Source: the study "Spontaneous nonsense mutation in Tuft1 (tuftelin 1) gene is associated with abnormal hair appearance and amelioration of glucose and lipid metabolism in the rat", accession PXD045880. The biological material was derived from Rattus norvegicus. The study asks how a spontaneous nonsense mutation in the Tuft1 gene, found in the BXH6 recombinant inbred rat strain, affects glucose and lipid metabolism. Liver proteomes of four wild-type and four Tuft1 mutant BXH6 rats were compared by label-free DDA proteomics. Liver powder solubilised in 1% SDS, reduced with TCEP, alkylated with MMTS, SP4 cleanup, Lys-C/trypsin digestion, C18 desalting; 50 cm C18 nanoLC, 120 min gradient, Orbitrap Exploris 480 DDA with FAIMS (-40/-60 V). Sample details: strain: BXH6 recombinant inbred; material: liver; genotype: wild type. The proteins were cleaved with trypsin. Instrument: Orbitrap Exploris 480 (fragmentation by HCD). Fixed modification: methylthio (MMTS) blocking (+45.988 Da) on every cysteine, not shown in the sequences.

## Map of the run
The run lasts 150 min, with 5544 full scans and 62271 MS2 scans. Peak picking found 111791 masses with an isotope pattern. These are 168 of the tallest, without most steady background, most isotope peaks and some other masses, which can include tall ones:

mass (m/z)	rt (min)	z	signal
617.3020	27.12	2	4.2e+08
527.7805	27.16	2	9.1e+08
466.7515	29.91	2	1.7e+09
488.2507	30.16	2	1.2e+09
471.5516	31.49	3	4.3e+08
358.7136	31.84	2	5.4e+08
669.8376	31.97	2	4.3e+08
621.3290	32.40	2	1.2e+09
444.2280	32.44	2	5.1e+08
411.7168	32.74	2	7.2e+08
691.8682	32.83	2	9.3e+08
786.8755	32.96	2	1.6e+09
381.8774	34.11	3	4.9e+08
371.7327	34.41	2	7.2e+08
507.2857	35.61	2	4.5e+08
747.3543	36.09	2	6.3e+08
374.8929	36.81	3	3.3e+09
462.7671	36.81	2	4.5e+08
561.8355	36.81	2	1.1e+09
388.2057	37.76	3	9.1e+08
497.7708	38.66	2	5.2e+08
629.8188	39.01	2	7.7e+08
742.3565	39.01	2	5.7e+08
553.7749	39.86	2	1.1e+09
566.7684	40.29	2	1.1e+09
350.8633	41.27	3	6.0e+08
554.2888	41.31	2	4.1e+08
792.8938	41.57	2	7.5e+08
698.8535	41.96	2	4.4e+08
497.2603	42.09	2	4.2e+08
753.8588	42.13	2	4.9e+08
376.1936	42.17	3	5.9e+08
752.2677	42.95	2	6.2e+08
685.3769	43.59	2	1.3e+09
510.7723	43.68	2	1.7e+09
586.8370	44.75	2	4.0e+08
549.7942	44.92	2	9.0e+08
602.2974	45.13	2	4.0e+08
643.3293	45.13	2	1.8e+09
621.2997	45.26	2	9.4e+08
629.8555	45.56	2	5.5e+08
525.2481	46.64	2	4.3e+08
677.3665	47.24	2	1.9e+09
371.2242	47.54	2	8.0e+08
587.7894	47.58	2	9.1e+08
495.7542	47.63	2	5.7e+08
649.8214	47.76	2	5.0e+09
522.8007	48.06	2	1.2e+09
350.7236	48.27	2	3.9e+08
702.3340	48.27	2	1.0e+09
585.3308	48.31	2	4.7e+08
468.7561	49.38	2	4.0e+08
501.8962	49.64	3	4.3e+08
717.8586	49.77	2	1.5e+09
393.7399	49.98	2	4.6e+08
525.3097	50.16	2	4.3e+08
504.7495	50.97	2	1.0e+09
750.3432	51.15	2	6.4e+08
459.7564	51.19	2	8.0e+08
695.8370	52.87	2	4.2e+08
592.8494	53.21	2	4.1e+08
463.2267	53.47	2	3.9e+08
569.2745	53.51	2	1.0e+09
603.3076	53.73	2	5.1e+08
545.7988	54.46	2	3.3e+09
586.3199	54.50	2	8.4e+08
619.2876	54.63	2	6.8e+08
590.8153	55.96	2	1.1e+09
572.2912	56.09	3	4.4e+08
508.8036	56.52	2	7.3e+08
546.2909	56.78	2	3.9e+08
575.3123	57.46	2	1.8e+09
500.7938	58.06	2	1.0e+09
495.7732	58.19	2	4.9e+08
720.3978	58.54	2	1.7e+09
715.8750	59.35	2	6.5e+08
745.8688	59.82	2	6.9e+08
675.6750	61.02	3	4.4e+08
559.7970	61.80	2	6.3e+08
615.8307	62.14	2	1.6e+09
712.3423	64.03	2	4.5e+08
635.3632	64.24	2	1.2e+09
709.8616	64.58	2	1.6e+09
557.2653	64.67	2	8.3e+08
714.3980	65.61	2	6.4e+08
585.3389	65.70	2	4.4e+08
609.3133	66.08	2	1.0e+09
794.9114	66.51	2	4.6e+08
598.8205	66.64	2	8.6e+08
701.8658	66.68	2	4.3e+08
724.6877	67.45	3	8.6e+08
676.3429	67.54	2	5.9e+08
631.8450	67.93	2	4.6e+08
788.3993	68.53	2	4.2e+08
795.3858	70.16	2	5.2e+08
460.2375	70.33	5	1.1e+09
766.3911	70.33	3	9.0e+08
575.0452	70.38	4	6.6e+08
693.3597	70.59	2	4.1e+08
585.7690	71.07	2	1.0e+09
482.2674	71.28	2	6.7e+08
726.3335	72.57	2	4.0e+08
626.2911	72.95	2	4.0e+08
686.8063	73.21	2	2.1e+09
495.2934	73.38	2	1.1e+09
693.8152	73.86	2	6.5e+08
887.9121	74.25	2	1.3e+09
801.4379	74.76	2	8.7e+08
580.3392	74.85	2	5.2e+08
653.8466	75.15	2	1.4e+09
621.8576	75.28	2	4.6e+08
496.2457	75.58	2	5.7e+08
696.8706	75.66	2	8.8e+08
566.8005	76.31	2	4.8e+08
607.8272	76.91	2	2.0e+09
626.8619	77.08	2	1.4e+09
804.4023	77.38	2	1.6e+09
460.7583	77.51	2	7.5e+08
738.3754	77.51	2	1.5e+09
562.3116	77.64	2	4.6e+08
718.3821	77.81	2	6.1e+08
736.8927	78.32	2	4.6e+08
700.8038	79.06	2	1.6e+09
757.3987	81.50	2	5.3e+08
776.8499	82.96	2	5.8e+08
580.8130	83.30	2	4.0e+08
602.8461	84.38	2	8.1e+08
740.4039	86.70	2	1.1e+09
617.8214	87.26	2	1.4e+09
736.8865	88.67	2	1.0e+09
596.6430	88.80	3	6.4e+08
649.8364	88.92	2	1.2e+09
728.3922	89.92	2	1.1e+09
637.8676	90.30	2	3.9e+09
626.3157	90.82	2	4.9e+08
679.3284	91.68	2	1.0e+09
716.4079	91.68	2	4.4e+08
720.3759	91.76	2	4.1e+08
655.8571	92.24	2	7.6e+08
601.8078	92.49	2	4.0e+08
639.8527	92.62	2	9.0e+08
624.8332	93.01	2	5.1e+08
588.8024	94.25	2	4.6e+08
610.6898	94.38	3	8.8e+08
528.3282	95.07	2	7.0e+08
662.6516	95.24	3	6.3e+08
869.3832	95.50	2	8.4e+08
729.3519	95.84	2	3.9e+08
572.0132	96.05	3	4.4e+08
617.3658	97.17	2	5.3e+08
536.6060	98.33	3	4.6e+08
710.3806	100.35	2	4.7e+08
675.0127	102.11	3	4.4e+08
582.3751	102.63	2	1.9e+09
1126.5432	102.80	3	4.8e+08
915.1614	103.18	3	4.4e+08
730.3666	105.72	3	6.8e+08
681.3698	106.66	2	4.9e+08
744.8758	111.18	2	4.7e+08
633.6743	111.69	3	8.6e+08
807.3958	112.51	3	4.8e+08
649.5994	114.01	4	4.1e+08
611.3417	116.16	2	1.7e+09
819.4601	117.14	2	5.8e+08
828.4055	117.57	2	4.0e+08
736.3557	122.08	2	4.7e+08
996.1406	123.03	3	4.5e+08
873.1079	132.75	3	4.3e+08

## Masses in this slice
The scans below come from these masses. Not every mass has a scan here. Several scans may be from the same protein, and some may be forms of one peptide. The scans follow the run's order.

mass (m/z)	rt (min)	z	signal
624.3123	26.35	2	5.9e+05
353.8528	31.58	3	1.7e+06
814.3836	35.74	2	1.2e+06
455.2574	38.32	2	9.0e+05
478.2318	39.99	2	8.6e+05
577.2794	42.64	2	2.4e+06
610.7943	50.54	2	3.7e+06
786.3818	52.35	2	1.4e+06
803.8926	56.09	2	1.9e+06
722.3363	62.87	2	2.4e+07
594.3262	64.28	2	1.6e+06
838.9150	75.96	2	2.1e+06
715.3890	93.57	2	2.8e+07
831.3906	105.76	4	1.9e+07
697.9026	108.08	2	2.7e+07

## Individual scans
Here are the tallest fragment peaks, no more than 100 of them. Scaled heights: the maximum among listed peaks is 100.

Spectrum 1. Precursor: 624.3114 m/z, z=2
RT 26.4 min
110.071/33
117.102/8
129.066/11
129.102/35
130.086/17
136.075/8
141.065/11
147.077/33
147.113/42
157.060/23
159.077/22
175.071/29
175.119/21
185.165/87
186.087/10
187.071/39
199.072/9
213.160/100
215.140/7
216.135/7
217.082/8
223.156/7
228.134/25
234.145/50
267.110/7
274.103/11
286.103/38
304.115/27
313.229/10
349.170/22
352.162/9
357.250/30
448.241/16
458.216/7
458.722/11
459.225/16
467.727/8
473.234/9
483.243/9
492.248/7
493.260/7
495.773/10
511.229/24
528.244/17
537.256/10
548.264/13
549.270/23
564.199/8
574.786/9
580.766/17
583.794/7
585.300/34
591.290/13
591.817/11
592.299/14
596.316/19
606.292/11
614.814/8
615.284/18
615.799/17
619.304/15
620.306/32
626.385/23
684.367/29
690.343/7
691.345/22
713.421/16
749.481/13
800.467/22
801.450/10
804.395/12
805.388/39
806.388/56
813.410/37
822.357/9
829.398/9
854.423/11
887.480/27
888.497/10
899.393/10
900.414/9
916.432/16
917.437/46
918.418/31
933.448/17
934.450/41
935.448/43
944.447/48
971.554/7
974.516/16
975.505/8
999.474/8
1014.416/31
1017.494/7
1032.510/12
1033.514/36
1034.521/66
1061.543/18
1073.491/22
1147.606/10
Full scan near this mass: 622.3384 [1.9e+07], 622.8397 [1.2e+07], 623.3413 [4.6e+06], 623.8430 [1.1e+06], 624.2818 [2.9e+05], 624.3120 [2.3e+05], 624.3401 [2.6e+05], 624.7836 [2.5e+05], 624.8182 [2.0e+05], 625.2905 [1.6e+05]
Plausible peptides:
#1 GESSSSSPATPIK 90%
Assignments: y1+ = 147.113, b2+ = 187.071, y1-H2O+ = 129.102, y3+ = 357.250, y9+ = 887.480, y6+ = 626.385, a2+ = 159.077, y11+ = 1061.543, y1-NH3+ = 130.086, p-NH3++ = 615.799, y7+ = 713.421, y10+ = 974.516, b3+ = 274.103

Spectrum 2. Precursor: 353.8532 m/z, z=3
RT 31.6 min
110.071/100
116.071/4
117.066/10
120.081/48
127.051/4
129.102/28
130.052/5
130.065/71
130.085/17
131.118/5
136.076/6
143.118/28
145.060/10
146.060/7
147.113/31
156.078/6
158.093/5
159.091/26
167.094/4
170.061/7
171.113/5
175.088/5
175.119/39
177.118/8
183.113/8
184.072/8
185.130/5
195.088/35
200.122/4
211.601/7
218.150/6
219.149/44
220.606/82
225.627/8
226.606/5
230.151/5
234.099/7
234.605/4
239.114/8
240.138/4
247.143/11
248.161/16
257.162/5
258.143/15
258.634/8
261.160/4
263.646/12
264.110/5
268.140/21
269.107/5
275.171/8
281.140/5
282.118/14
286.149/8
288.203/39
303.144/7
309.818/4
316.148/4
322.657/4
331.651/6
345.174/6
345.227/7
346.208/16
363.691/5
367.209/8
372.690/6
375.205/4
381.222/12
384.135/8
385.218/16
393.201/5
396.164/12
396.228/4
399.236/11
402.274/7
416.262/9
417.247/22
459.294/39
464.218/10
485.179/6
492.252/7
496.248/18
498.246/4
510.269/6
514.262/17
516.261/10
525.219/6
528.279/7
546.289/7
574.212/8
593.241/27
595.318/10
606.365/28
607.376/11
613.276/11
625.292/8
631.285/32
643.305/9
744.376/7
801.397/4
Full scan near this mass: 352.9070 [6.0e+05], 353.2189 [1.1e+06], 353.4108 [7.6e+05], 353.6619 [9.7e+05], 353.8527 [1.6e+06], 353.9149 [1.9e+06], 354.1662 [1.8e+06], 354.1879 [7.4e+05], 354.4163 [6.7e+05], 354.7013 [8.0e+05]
Plausible peptides:
#1 ERLDEELR 99%
Assignments: y1+ = 175.119, y2+ = 288.203, y3+ = 417.247, b2-H2O+ = 268.140, b4-H2O+ = 496.248, b4+ = 514.262, b3-H2O+ = 381.222, b3+ = 399.236, b5+ = 643.305, b2+ = 286.149, b5-H2O+ = 625.292, y4+ = 546.289, y4-H2O+ = 528.279, y1-NH3+ = 158.093, b3++ = 200.122

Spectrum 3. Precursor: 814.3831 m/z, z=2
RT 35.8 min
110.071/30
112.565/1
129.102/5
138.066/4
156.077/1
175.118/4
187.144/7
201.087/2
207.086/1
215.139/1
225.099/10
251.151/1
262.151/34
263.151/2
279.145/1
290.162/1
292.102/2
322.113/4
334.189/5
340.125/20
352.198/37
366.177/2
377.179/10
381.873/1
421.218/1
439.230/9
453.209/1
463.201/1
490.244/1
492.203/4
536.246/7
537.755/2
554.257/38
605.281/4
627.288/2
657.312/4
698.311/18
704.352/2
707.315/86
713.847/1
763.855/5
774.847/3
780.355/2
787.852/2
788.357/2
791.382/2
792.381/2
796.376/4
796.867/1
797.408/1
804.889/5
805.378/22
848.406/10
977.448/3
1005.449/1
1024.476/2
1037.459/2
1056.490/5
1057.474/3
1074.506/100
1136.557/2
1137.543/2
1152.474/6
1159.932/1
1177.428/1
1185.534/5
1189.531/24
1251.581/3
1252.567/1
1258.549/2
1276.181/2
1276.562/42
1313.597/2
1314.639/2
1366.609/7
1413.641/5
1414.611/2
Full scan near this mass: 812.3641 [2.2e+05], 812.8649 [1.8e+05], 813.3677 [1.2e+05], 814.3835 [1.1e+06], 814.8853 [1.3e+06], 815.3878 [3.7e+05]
Plausible peptides:
#1 TLHSDPEGSVIDDSR 99%
Assignments: y10+ = 1074.506, y13++ = 707.315, y12+ = 1276.562, b5+ = 554.257, b3+ = 352.198, y2+ = 262.151, Imm-H = 110.071, y11+ = 1189.531, p-H2O++ = 805.378, int. HSD = 340.125, y13-H2O++ = 698.311, y3+ = 377.179, int. HS = 225.099, y8+ = 848.406, b4+ = 439.230, b5-H2O+ = 536.246, a2+ = 187.144, b13+ = 1366.609, y10-H2O+ = 1056.490, b3-H2O+ = 334.189, y14++ = 763.855, y4+ = 492.203, int. HSD-H2O = 322.113, y1+ = 175.118, y5+ = 605.281, b12+ = 1251.581, y10-NH3+ = 1057.474, y9+ = 977.448, b7+ = 780.355, y12-H2O+ = 1258.549, y10++ = 537.755, y6+ = 704.352, y7+ = 791.382, b11+ = 1136.557, b10-H2O+ = 1005.449, int. LHSD = 453.209, b4-H2O+ = 421.218, int. LH = 251.151, b2+ = 215.139, int. HS-H2O = 207.086

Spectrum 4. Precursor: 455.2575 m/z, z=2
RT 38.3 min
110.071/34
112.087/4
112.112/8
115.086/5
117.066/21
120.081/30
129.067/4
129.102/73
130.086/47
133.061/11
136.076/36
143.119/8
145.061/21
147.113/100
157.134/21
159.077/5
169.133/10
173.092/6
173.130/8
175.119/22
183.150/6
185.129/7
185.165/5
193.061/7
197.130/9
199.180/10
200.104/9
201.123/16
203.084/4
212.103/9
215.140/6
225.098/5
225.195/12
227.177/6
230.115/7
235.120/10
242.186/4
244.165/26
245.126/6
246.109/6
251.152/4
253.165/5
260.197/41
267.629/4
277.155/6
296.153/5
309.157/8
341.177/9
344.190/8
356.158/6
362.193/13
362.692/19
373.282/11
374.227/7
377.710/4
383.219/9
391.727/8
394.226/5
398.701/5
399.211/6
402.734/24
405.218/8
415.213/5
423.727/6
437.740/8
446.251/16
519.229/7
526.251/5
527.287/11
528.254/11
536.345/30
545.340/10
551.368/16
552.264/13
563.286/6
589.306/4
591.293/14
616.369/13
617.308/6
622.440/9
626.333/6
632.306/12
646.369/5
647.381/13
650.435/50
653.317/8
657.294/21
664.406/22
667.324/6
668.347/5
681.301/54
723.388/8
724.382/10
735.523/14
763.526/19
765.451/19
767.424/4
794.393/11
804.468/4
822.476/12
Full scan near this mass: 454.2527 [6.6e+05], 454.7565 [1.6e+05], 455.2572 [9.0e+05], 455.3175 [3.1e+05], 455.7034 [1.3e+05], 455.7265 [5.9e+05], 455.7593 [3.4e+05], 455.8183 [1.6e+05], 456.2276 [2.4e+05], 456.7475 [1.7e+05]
Plausible peptides:
#1 SGTQYLLK 99%
Assignments: y1+ = 147.113, y1-H2O+ = 129.102, y1-NH3+ = 130.086, y2+ = 260.197, Imm-Y = 136.076, y4+ = 536.345, y7-H2O++ = 402.734, y5+ = 664.406, b2+ = 145.061, a2+ = 117.066, y6+ = 765.451, p-H2O++ = 446.251, y5-NH3+ = 647.381, b6-H2O+ = 632.306, y7+ = 822.476, y3+ = 373.282, y6-H2O++ = 374.227, b3+ = 246.109, b4-H2O+ = 356.158, y2-H2O+ = 242.186, y7-H2O+ = 804.468

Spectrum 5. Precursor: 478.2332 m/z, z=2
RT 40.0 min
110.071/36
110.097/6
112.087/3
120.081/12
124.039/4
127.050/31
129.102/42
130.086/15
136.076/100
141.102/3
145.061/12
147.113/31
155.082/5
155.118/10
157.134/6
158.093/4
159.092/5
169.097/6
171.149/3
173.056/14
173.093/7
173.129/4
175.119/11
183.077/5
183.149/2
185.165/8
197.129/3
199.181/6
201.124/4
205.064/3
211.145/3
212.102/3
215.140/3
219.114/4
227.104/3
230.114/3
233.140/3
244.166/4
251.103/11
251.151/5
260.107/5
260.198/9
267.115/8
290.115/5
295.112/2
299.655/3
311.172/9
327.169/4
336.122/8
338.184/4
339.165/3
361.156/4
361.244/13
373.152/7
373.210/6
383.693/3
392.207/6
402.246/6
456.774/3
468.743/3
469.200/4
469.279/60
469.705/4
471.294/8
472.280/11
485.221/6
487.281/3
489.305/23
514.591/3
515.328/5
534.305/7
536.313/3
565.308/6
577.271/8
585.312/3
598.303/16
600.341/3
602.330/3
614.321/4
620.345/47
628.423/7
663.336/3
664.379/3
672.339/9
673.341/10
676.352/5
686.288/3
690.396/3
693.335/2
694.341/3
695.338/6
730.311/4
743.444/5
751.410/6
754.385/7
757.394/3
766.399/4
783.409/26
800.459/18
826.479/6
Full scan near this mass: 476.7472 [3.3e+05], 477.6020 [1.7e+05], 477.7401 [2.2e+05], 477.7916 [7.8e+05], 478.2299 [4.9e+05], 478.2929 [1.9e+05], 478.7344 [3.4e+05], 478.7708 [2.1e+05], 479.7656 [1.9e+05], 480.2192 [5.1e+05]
Plausible peptides:
#1 GDYMQTLK 99%
Assignments: Imm-Y = 136.076, y5+ = 620.345, y1-H2O+ = 129.102, y1+ = 147.113, y6+ = 783.409, y4+ = 489.305, y1-NH3+ = 130.086, b2+ = 173.056, y3+ = 361.244, a2+ = 145.061, y4-NH3+ = 472.280, y2+ = 260.198, y4-H2O+ = 471.294, b3+ = 336.122, y6++ = 392.207, int. MQT = 361.156, y6-NH3++ = 383.693, y5-H2O+ = 602.330

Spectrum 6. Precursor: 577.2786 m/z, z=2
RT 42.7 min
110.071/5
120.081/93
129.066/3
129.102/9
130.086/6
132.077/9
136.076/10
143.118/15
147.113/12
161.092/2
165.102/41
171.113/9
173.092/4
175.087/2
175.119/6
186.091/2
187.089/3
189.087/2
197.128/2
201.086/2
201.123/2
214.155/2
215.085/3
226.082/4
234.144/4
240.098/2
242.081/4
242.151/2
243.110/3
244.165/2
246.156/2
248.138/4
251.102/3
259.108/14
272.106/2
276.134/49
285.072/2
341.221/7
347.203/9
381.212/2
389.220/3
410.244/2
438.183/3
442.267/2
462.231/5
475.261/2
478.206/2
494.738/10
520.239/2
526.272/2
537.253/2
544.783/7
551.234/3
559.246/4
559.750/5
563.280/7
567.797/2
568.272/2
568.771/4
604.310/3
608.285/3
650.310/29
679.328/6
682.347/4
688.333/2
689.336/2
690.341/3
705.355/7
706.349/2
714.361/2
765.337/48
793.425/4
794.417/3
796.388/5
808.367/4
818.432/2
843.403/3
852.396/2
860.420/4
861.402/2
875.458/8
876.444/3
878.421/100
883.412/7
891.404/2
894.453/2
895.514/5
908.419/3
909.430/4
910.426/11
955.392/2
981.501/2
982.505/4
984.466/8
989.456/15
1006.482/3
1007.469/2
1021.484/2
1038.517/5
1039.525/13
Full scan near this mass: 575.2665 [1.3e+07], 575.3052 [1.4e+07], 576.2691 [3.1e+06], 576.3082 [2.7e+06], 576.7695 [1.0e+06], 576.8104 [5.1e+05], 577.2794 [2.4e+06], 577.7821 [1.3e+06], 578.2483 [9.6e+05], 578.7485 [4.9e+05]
Plausible peptides:
#1 FQLDSTDTAR 99%
Assignments: y8+ = 878.421, Imm-F = 120.081, b2+ = 276.134, y7+ = 765.337, y6+ = 650.310, y9-NH3+ = 989.456, b2-NH3+ = 259.108, y9-H2O++ = 494.738, y3+ = 347.203, y5+ = 563.280, y1+ = 175.119, y4+ = 462.231, int. TA = 173.092, a2+ = 248.138, y9+ = 1006.482, b3+ = 389.220, y8-NH3+ = 861.402, int. ST-CO = 161.092, int. QL-CO = 214.155, p-H2O++ = 568.272, int. QL = 242.151, int. ST = 189.087, y2+ = 246.156
Probably co-isolated: AEM(+15.99)EAAVAACK, 2+, precursor 578.25. Ions: y1+ = 147.113, b2+ = 201.086, y4+ = 438.183, y5+ = 537.253, y6+ = 608.285, y7+ = 679.328, y8+ = 808.367

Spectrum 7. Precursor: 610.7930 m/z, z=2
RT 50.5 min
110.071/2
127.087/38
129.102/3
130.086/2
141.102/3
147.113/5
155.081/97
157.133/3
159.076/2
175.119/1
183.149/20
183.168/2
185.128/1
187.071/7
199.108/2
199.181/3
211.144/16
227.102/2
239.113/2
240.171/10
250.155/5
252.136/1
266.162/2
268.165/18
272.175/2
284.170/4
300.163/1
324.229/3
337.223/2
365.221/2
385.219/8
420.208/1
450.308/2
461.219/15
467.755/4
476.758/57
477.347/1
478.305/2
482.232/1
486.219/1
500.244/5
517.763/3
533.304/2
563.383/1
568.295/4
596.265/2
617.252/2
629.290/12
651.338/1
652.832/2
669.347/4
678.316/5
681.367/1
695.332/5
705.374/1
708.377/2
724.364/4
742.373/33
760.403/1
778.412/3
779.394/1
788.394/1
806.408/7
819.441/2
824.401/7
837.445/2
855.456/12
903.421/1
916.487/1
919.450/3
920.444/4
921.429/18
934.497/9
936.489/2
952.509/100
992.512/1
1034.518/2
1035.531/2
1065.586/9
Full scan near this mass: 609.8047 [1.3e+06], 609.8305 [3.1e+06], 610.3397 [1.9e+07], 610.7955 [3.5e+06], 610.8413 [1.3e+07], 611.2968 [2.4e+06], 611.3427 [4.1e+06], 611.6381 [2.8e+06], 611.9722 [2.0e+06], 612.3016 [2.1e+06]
Plausible peptides:
#1 GELPEFQDGTK 90%
Assignments: y8+ = 921.429, y8++ = 461.219, b2+ = 187.071, y6-NH3+ = 678.316, y1+ = 147.113, y6+ = 695.332, y1-H2O+ = 129.102, y9++ = 517.763, a2+ = 159.076, y1-NH3+ = 130.086, y9+ = 1034.518, y8-H2O+ = 903.421, y4+ = 420.208

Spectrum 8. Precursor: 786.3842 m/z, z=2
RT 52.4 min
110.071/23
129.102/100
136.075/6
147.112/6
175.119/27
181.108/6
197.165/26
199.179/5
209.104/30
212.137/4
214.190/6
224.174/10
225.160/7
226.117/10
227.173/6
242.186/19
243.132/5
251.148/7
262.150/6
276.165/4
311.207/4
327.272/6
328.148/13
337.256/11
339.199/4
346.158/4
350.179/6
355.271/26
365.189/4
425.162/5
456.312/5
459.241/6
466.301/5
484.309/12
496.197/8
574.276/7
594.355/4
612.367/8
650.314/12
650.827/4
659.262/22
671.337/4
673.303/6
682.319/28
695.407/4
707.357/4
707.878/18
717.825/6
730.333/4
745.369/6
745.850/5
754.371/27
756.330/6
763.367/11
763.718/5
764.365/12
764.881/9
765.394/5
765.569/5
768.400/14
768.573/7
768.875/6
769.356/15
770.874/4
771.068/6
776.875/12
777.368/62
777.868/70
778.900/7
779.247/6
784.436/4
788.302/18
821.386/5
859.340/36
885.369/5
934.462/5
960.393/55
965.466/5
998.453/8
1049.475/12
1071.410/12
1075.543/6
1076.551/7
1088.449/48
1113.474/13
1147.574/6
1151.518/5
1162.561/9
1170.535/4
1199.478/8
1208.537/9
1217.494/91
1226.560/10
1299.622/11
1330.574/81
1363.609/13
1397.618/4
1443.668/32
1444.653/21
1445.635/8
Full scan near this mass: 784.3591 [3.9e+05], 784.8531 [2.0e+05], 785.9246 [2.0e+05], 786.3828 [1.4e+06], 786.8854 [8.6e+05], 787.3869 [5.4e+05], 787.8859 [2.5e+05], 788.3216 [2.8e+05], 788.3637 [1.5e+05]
Plausible peptides:
#1 KLIEQTAEYACTR 99%
Assignments: y10+ = 1217.494, y11+ = 1330.574, p-NH3++ = 777.868, p-H2O++ = 777.368, y8+ = 960.393, y9+ = 1088.449, y7+ = 859.340, y12+ = 1443.668, y1+ = 175.119, b3+ = 355.271, y5+ = 659.262, b2+ = 242.186, y6+ = 788.302, b4+ = 484.309, y9-NH3+ = 1071.410, b3-H2O+ = 337.256, b2-H2O+ = 224.174, y4+ = 496.197, b5+ = 612.367, y10-H2O+ = 1199.478, b9+ = 1076.551, b2-NH3+ = 225.160, Imm-Y = 136.075, int. LI = 227.173, a2+ = 214.190, a3+ = 327.272, int. LI-CO = 199.179, y3+ = 425.162, int. IE = 243.132, b4-H2O+ = 466.301, b6-H2O+ = 695.407, b12+ = 1397.618, b5-H2O+ = 594.355, y2+ = 276.165

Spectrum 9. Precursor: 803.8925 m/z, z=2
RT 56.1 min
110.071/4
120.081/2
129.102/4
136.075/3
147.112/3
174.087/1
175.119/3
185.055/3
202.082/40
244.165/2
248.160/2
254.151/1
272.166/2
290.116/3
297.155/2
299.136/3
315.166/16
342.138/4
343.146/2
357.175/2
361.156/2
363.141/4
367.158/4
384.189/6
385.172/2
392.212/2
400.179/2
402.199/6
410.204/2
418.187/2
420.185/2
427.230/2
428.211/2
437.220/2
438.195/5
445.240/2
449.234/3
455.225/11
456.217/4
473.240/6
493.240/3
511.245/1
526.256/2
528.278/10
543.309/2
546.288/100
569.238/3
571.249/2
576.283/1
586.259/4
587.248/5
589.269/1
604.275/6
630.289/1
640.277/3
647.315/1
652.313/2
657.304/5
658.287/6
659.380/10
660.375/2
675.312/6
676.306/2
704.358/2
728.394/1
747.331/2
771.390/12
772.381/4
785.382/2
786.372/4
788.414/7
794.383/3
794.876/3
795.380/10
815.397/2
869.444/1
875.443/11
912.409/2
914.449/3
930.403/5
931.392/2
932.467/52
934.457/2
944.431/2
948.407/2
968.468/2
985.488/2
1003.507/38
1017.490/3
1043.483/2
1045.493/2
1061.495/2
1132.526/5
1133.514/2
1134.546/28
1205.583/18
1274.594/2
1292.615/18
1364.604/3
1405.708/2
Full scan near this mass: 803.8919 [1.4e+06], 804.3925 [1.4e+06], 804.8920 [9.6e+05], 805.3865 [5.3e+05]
Plausible peptides:
#1 SNLSAMAGSEIPGGSTK 99%
Assignments: y6+ = 546.288, y10+ = 932.467, b2+ = 202.082, y11+ = 1003.507, y12+ = 1134.546, y14+ = 1292.615, y13+ = 1205.583, b3+ = 315.166, y8-NH3+ = 771.390, b5-H2O+ = 455.225, y9+ = 875.443, p-NH3++ = 795.380, y6-H2O+ = 528.278, y8+ = 788.414, b7+ = 675.312, b6+ = 604.275, b5+ = 473.240, b4-H2O+ = 384.189, b7-NH3+ = 658.287, b4+ = 402.199, b7-H2O+ = 657.304, b6-NH3+ = 587.248, b10-H2O+ = 930.403, b6-H2O+ = 586.259, y1-H2O+ = 129.102, y1+ = 147.112, int. SAM = 290.116, b2-NH3+ = 185.055, int. PGGS = 299.136, y5+ = 449.234, y10-H2O+ = 914.449, y11-H2O+ = 985.488, b11+ = 1061.495, b10-NH3+ = 931.392, y2+ = 248.160, b10+ = 948.407, b3-H2O+ = 297.155, b4-NH3+ = 385.172, y15+ = 1405.708, y14-H2O+ = 1274.594, y4+ = 392.212, b11-H2O+ = 1043.483, a5+ = 445.240, int. SAMA = 361.156, a6+ = 576.283, a2+ = 174.087, a7+ = 647.315

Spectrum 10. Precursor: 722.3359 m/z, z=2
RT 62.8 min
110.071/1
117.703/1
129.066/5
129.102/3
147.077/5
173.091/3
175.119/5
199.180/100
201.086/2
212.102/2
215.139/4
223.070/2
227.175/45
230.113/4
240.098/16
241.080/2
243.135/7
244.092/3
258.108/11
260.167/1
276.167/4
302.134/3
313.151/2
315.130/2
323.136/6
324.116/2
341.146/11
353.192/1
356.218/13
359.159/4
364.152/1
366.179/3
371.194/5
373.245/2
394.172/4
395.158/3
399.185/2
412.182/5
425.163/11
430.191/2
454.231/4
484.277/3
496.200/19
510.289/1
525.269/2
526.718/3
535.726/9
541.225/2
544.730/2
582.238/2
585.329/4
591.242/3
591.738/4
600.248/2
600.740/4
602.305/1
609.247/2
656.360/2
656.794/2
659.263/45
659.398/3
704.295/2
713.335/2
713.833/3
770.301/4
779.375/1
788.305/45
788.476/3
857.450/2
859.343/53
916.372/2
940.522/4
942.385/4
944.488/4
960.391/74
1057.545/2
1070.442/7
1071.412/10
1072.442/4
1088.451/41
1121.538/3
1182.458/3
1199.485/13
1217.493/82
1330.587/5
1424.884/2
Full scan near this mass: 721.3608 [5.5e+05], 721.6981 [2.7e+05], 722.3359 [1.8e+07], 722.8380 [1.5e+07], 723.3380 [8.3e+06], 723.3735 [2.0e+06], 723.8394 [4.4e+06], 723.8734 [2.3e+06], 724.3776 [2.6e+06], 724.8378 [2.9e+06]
Against scan 8, this peptide measures about 128.10 Da lighter. Shared peaks include that scan's y4+, y5+, y6+, y7+, y8+, y9+, y10+ and y11+. Moved by the same mass: that scan's b3+ to 227.175 (b2+ here), b4+ to 356.218 (b3+ here), b5+ to 484.277 (b4+ here).
Plausible peptides:
#1 LIEQTAEYACTR 99%
Assignments: a2+ = 199.180, y10+ = 1217.493, y8+ = 960.391, y7+ = 859.343, b2+ = 227.175, y6+ = 788.305, y5+ = 659.263, y9+ = 1088.451, y4+ = 496.200, int. EQ-H2O = 240.098, y10-H2O+ = 1199.485, b3+ = 356.218, int. EQ = 258.108, y3+ = 425.163, int. EQT-H2O = 341.146, y9-H2O++ = 535.726, int. IE = 243.135, y9-H2O+ = 1070.442, y11+ = 1330.587, y1+ = 175.119, int. IEQ = 371.194, y8-H2O+ = 942.385, y10-NH3++ = 600.740, y2+ = 276.167, int. EQT = 359.159, b5+ = 585.329, int. QT = 230.113, int. IE-CO = 215.139, y6-H2O+ = 770.301, b4+ = 484.277, int. TA = 173.091, p-H2O++ isotope = 713.833, int. TAE = 302.134, y10-H2O++ = 600.248, int. QT-H2O = 212.102, b6+ = 656.360, p-H2O++ = 713.335, y10++ = 609.247, int. EQTA = 430.191, y9++ = 544.730, int. AE = 201.086, int. AEY = 364.152

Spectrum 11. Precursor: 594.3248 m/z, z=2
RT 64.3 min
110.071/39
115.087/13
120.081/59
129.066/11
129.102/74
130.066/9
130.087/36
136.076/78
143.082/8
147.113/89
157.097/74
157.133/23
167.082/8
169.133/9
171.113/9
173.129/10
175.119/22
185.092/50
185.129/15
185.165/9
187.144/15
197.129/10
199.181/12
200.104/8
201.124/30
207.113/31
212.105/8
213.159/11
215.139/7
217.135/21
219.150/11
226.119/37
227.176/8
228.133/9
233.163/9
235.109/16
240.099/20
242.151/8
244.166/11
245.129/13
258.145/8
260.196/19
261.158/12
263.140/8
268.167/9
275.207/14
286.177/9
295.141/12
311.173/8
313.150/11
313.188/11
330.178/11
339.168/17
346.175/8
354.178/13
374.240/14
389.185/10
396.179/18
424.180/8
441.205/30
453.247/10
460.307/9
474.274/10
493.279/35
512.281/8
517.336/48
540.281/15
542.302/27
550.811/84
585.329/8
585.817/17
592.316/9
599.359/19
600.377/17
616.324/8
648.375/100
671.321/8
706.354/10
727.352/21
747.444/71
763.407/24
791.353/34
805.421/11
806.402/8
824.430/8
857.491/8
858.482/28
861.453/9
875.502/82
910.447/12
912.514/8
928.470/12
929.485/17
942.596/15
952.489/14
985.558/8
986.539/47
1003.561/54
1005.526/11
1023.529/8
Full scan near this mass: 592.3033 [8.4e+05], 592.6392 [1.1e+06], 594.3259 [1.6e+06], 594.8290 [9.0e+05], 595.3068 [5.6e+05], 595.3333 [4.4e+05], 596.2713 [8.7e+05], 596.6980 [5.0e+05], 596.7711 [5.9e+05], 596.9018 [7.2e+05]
Plausible peptides:
#1 SPQQVMGSLIK 99%
Assignments: y6+ = 648.375, y1+ = 147.113, y10++ = 550.811, y8+ = 875.502, y1-H2O+ = 129.102, a2+ = 157.097, y7+ = 747.444, y9+ = 1003.561, b2+ = 185.092, y5+ = 517.336, y9-NH3+ = 986.539, int. PQ = 226.119, y1-NH3+ = 130.087, y9-H2O++ = 493.279, int. SL = 201.124, b4+ = 441.205, y8-NH3+ = 858.482, y10-NH3++ = 542.302, y2+ = 260.196, p-NH3++ = 585.817, b5+ = 540.281, int. PQQ = 354.178, b9-H2O+ = 910.447, int. LI-CO = 199.181, b3-H2O+ = 295.141, b3+ = 313.150, int. SL-CO = 173.129, int. PQQV = 453.247, int. MGSL = 389.185, int. QV = 228.133, y4+ = 460.307, y8-H2O+ = 857.491, b2-H2O+ = 167.082, int. LI = 227.176, b4-NH3+ = 424.180, y9-H2O+ = 985.558, a5+ = 512.281, p-H2O++ = 585.329, b10-H2O+ = 1023.529, int. GSL = 258.145, b6+ = 671.321

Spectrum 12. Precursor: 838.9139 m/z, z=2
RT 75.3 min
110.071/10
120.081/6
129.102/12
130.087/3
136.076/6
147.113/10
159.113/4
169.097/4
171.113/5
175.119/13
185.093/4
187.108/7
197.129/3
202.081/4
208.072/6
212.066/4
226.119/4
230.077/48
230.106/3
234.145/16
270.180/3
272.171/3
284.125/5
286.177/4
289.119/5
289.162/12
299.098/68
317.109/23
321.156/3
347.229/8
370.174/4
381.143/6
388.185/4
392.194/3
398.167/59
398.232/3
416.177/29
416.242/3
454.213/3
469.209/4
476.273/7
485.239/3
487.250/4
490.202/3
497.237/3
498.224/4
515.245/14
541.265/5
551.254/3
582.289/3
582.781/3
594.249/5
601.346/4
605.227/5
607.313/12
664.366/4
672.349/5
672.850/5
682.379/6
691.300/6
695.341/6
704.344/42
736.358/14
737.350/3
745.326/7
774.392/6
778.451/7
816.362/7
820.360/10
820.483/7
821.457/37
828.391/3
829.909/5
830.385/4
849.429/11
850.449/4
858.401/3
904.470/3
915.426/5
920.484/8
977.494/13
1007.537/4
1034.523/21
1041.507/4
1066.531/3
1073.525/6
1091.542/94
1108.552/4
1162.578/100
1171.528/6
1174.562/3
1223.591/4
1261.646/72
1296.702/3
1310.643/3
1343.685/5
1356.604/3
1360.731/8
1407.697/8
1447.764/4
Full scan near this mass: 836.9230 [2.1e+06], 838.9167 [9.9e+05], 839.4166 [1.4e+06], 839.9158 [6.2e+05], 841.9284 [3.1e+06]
Plausible peptides:
#1 NDSVVAGGGAIEMELSK 99%
Assignments: y12+ = 1162.578, y11+ = 1091.542, y13+ = 1261.646, b3-H2O+ = 299.098, b4-H2O+ = 398.167, b2+ = 230.077, b4+ = 416.177, b3+ = 317.109, y10+ = 1034.523, y2+ = 234.145, y6+ = 736.358, b5+ = 515.245, y9+ = 977.494, y5+ = 607.313, y1-H2O+ = 129.102, y7+ = 849.429, y1+ = 147.113, y14+ = 1360.731, y3+ = 347.229, y8+ = 920.484, y4+ = 476.273, int. SV = 187.108, y11-H2O+ = 1073.525, int. VA = 171.113, y14-NH3++ isotope = 672.850, y14-NH3+ = 1343.685, y14-NH3++ = 672.349, a3+ = 289.119, p-H2O++ = 829.909, int. SVV = 286.177, b2-H2O+ = 212.066, y15+ = 1447.764, a2+ = 202.081, a4+ = 388.185, int. SV-H2O = 169.097, a5+ = 487.250, b5-NH3+ = 498.224, int. SV-CO = 159.113, b5-H2O+ = 497.237, y1-NH3+ = 130.087, b10+ = 828.391, int. VVA = 270.180

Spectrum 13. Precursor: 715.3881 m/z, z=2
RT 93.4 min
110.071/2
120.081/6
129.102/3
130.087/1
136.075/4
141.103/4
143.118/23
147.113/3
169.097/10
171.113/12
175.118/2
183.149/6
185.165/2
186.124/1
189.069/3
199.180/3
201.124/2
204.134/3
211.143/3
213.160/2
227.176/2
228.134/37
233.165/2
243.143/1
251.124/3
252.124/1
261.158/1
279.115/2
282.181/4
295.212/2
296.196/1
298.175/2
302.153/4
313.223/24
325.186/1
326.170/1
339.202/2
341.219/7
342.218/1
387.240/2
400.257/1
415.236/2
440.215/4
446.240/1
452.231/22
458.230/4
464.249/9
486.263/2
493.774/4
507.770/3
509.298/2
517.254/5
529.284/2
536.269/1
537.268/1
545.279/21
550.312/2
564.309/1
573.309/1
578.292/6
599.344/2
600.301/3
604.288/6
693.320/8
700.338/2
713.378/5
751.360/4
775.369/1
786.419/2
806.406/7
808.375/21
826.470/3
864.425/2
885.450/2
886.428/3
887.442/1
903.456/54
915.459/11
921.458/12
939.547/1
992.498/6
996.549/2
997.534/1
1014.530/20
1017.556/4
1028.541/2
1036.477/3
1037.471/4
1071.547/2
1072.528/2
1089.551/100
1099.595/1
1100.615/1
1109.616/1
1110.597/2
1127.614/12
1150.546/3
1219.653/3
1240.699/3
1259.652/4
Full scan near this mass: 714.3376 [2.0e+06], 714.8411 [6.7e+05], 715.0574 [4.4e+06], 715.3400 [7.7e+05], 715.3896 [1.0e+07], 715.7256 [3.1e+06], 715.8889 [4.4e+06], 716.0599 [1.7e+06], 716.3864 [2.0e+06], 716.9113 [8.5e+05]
Plausible peptides:
#1 AVGIPALGFSPMNR 99%
Assignments: y10+ = 1089.551, y8-H2O+ = 903.456, b3+ = 228.134, a4+ = 313.223, a2+ = 143.118, y8-H2O++ = 452.231, y10++ = 545.279, y7+ = 808.375, y8+ = 921.458, b2+ = 171.113, int. PA = 169.097, b4+ = 341.219, y5+ = 604.288, y9+ = 992.498, Imm-F = 120.081, int. IP-CO = 183.149, y4+ = 517.254, y12+ = 1259.652, y6+ = 751.360, int. PA-CO = 141.103, int. IPA = 282.181, int. IP = 211.143, y10-NH3+ = 1072.528, y1+ = 175.118, int. GIPA = 339.202, y10-H2O+ = 1071.547, y10-H2O++ = 536.269

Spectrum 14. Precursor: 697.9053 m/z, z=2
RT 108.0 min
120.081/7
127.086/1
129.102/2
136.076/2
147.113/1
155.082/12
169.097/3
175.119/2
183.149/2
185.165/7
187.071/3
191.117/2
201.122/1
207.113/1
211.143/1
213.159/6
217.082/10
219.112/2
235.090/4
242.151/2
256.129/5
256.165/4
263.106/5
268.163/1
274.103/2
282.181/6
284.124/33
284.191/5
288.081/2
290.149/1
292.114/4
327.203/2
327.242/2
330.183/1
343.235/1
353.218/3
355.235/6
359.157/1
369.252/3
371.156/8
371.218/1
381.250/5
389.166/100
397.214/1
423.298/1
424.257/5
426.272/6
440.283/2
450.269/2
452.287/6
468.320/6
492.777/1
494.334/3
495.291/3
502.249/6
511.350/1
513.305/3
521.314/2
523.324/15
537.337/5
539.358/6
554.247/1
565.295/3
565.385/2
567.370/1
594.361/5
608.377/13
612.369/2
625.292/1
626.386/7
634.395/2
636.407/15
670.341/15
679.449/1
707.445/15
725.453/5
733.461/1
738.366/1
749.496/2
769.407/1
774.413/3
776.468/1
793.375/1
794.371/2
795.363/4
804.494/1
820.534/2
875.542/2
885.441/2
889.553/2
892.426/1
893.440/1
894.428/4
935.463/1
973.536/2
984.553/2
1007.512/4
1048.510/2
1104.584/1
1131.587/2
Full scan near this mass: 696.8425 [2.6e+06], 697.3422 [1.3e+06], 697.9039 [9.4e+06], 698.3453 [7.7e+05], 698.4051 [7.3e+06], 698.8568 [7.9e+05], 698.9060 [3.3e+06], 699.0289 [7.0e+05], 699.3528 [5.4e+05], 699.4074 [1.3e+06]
Plausible peptides:
#1 LVAALASVPALPGES 90%
Assignments: y4+ = 389.166, int. PGE = 284.124, b8-H2O+ = 707.445, y7+ = 670.341, b7-H2O+ = 608.377, int. PG = 155.082, y2-H2O+ = 217.082, y4-H2O+ = 371.156, a2+ = 185.165, b7+ = 626.386, b4+ = 355.235, int. PAL = 282.181, b2+ = 213.159, b6+ = 539.358, b5+ = 468.320, y5+ = 502.249, b8+ = 725.453, int. VPAL = 381.250, b3+ = 284.191, int. AAL = 256.165, y3+ = 292.114, y2+ = 235.090, int. PALPGE = 565.295, int. GE = 187.071, int. PA = 169.097, int. AALA = 327.203, int. LP-CO = 183.149, int. VAA = 242.151, b10-H2O+ = 875.542, y3-H2O+ = 274.103, int. LP = 211.143, y8+ = 769.407, b9-H2O+ = 804.494, int. PG-CO = 127.086, int. VPA = 268.163

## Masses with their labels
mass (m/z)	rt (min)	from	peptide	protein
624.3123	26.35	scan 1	GESSSSSPATPIK	Golga3
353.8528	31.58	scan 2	ERLDEELR	Pam16
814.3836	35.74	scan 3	TLHSDPEGSVIDDSR	Aip
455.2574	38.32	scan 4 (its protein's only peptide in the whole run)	SGTQYLLK	Serpinb8 (rests on one peptide)
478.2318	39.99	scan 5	GDYMQTLK	Ttyh2
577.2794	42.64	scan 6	FQLDSTDTAR	Ciao3
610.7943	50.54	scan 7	GELPEFQDGTK	Aip
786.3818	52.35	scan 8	KLIEQTAEYACTR	Acad9
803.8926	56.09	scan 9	SNLSAMAGSEIPGGSTK	Tjp2
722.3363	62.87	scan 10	LIEQTAEYACTR	Acad9
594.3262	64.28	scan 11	SPQQVMGSLIK	Ciao3
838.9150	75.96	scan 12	NDSVVAGGGAIEMELSK	Cct7
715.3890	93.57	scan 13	AVGIPALGFSPMNR	Acy1a (or a close relative)
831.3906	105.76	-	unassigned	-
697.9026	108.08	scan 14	LVAALASVPALPGES	Acy1a (or a close relative)

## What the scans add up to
- Scans 3 and 7: 2 peptides of AH receptor-interacting protein (Aip, Q5FWY5). These scans cover residues 23-33 and 40-54 of its 330 residues.
- Scans 6 and 11: 2 peptides of Cytosolic iron-sulfur assembly component 3 (Ciao3, Q5BK18). These scans cover residues 128-137 and 214-224 of its 476 residues.
- Scans 8 and 10: 2 peptides of Complex I assembly factor ACAD9, mitochondrial (Acad9, B1WC61). These scans cover residues 321-333 of its 625 residues.
- Scans 13 and 14: 2 peptides of Aminoacylase-1A (Acy1a, Q6AYS7). These scans cover residues 354-367 and 394-408 of its 408 residues. Each could also come from a close relative.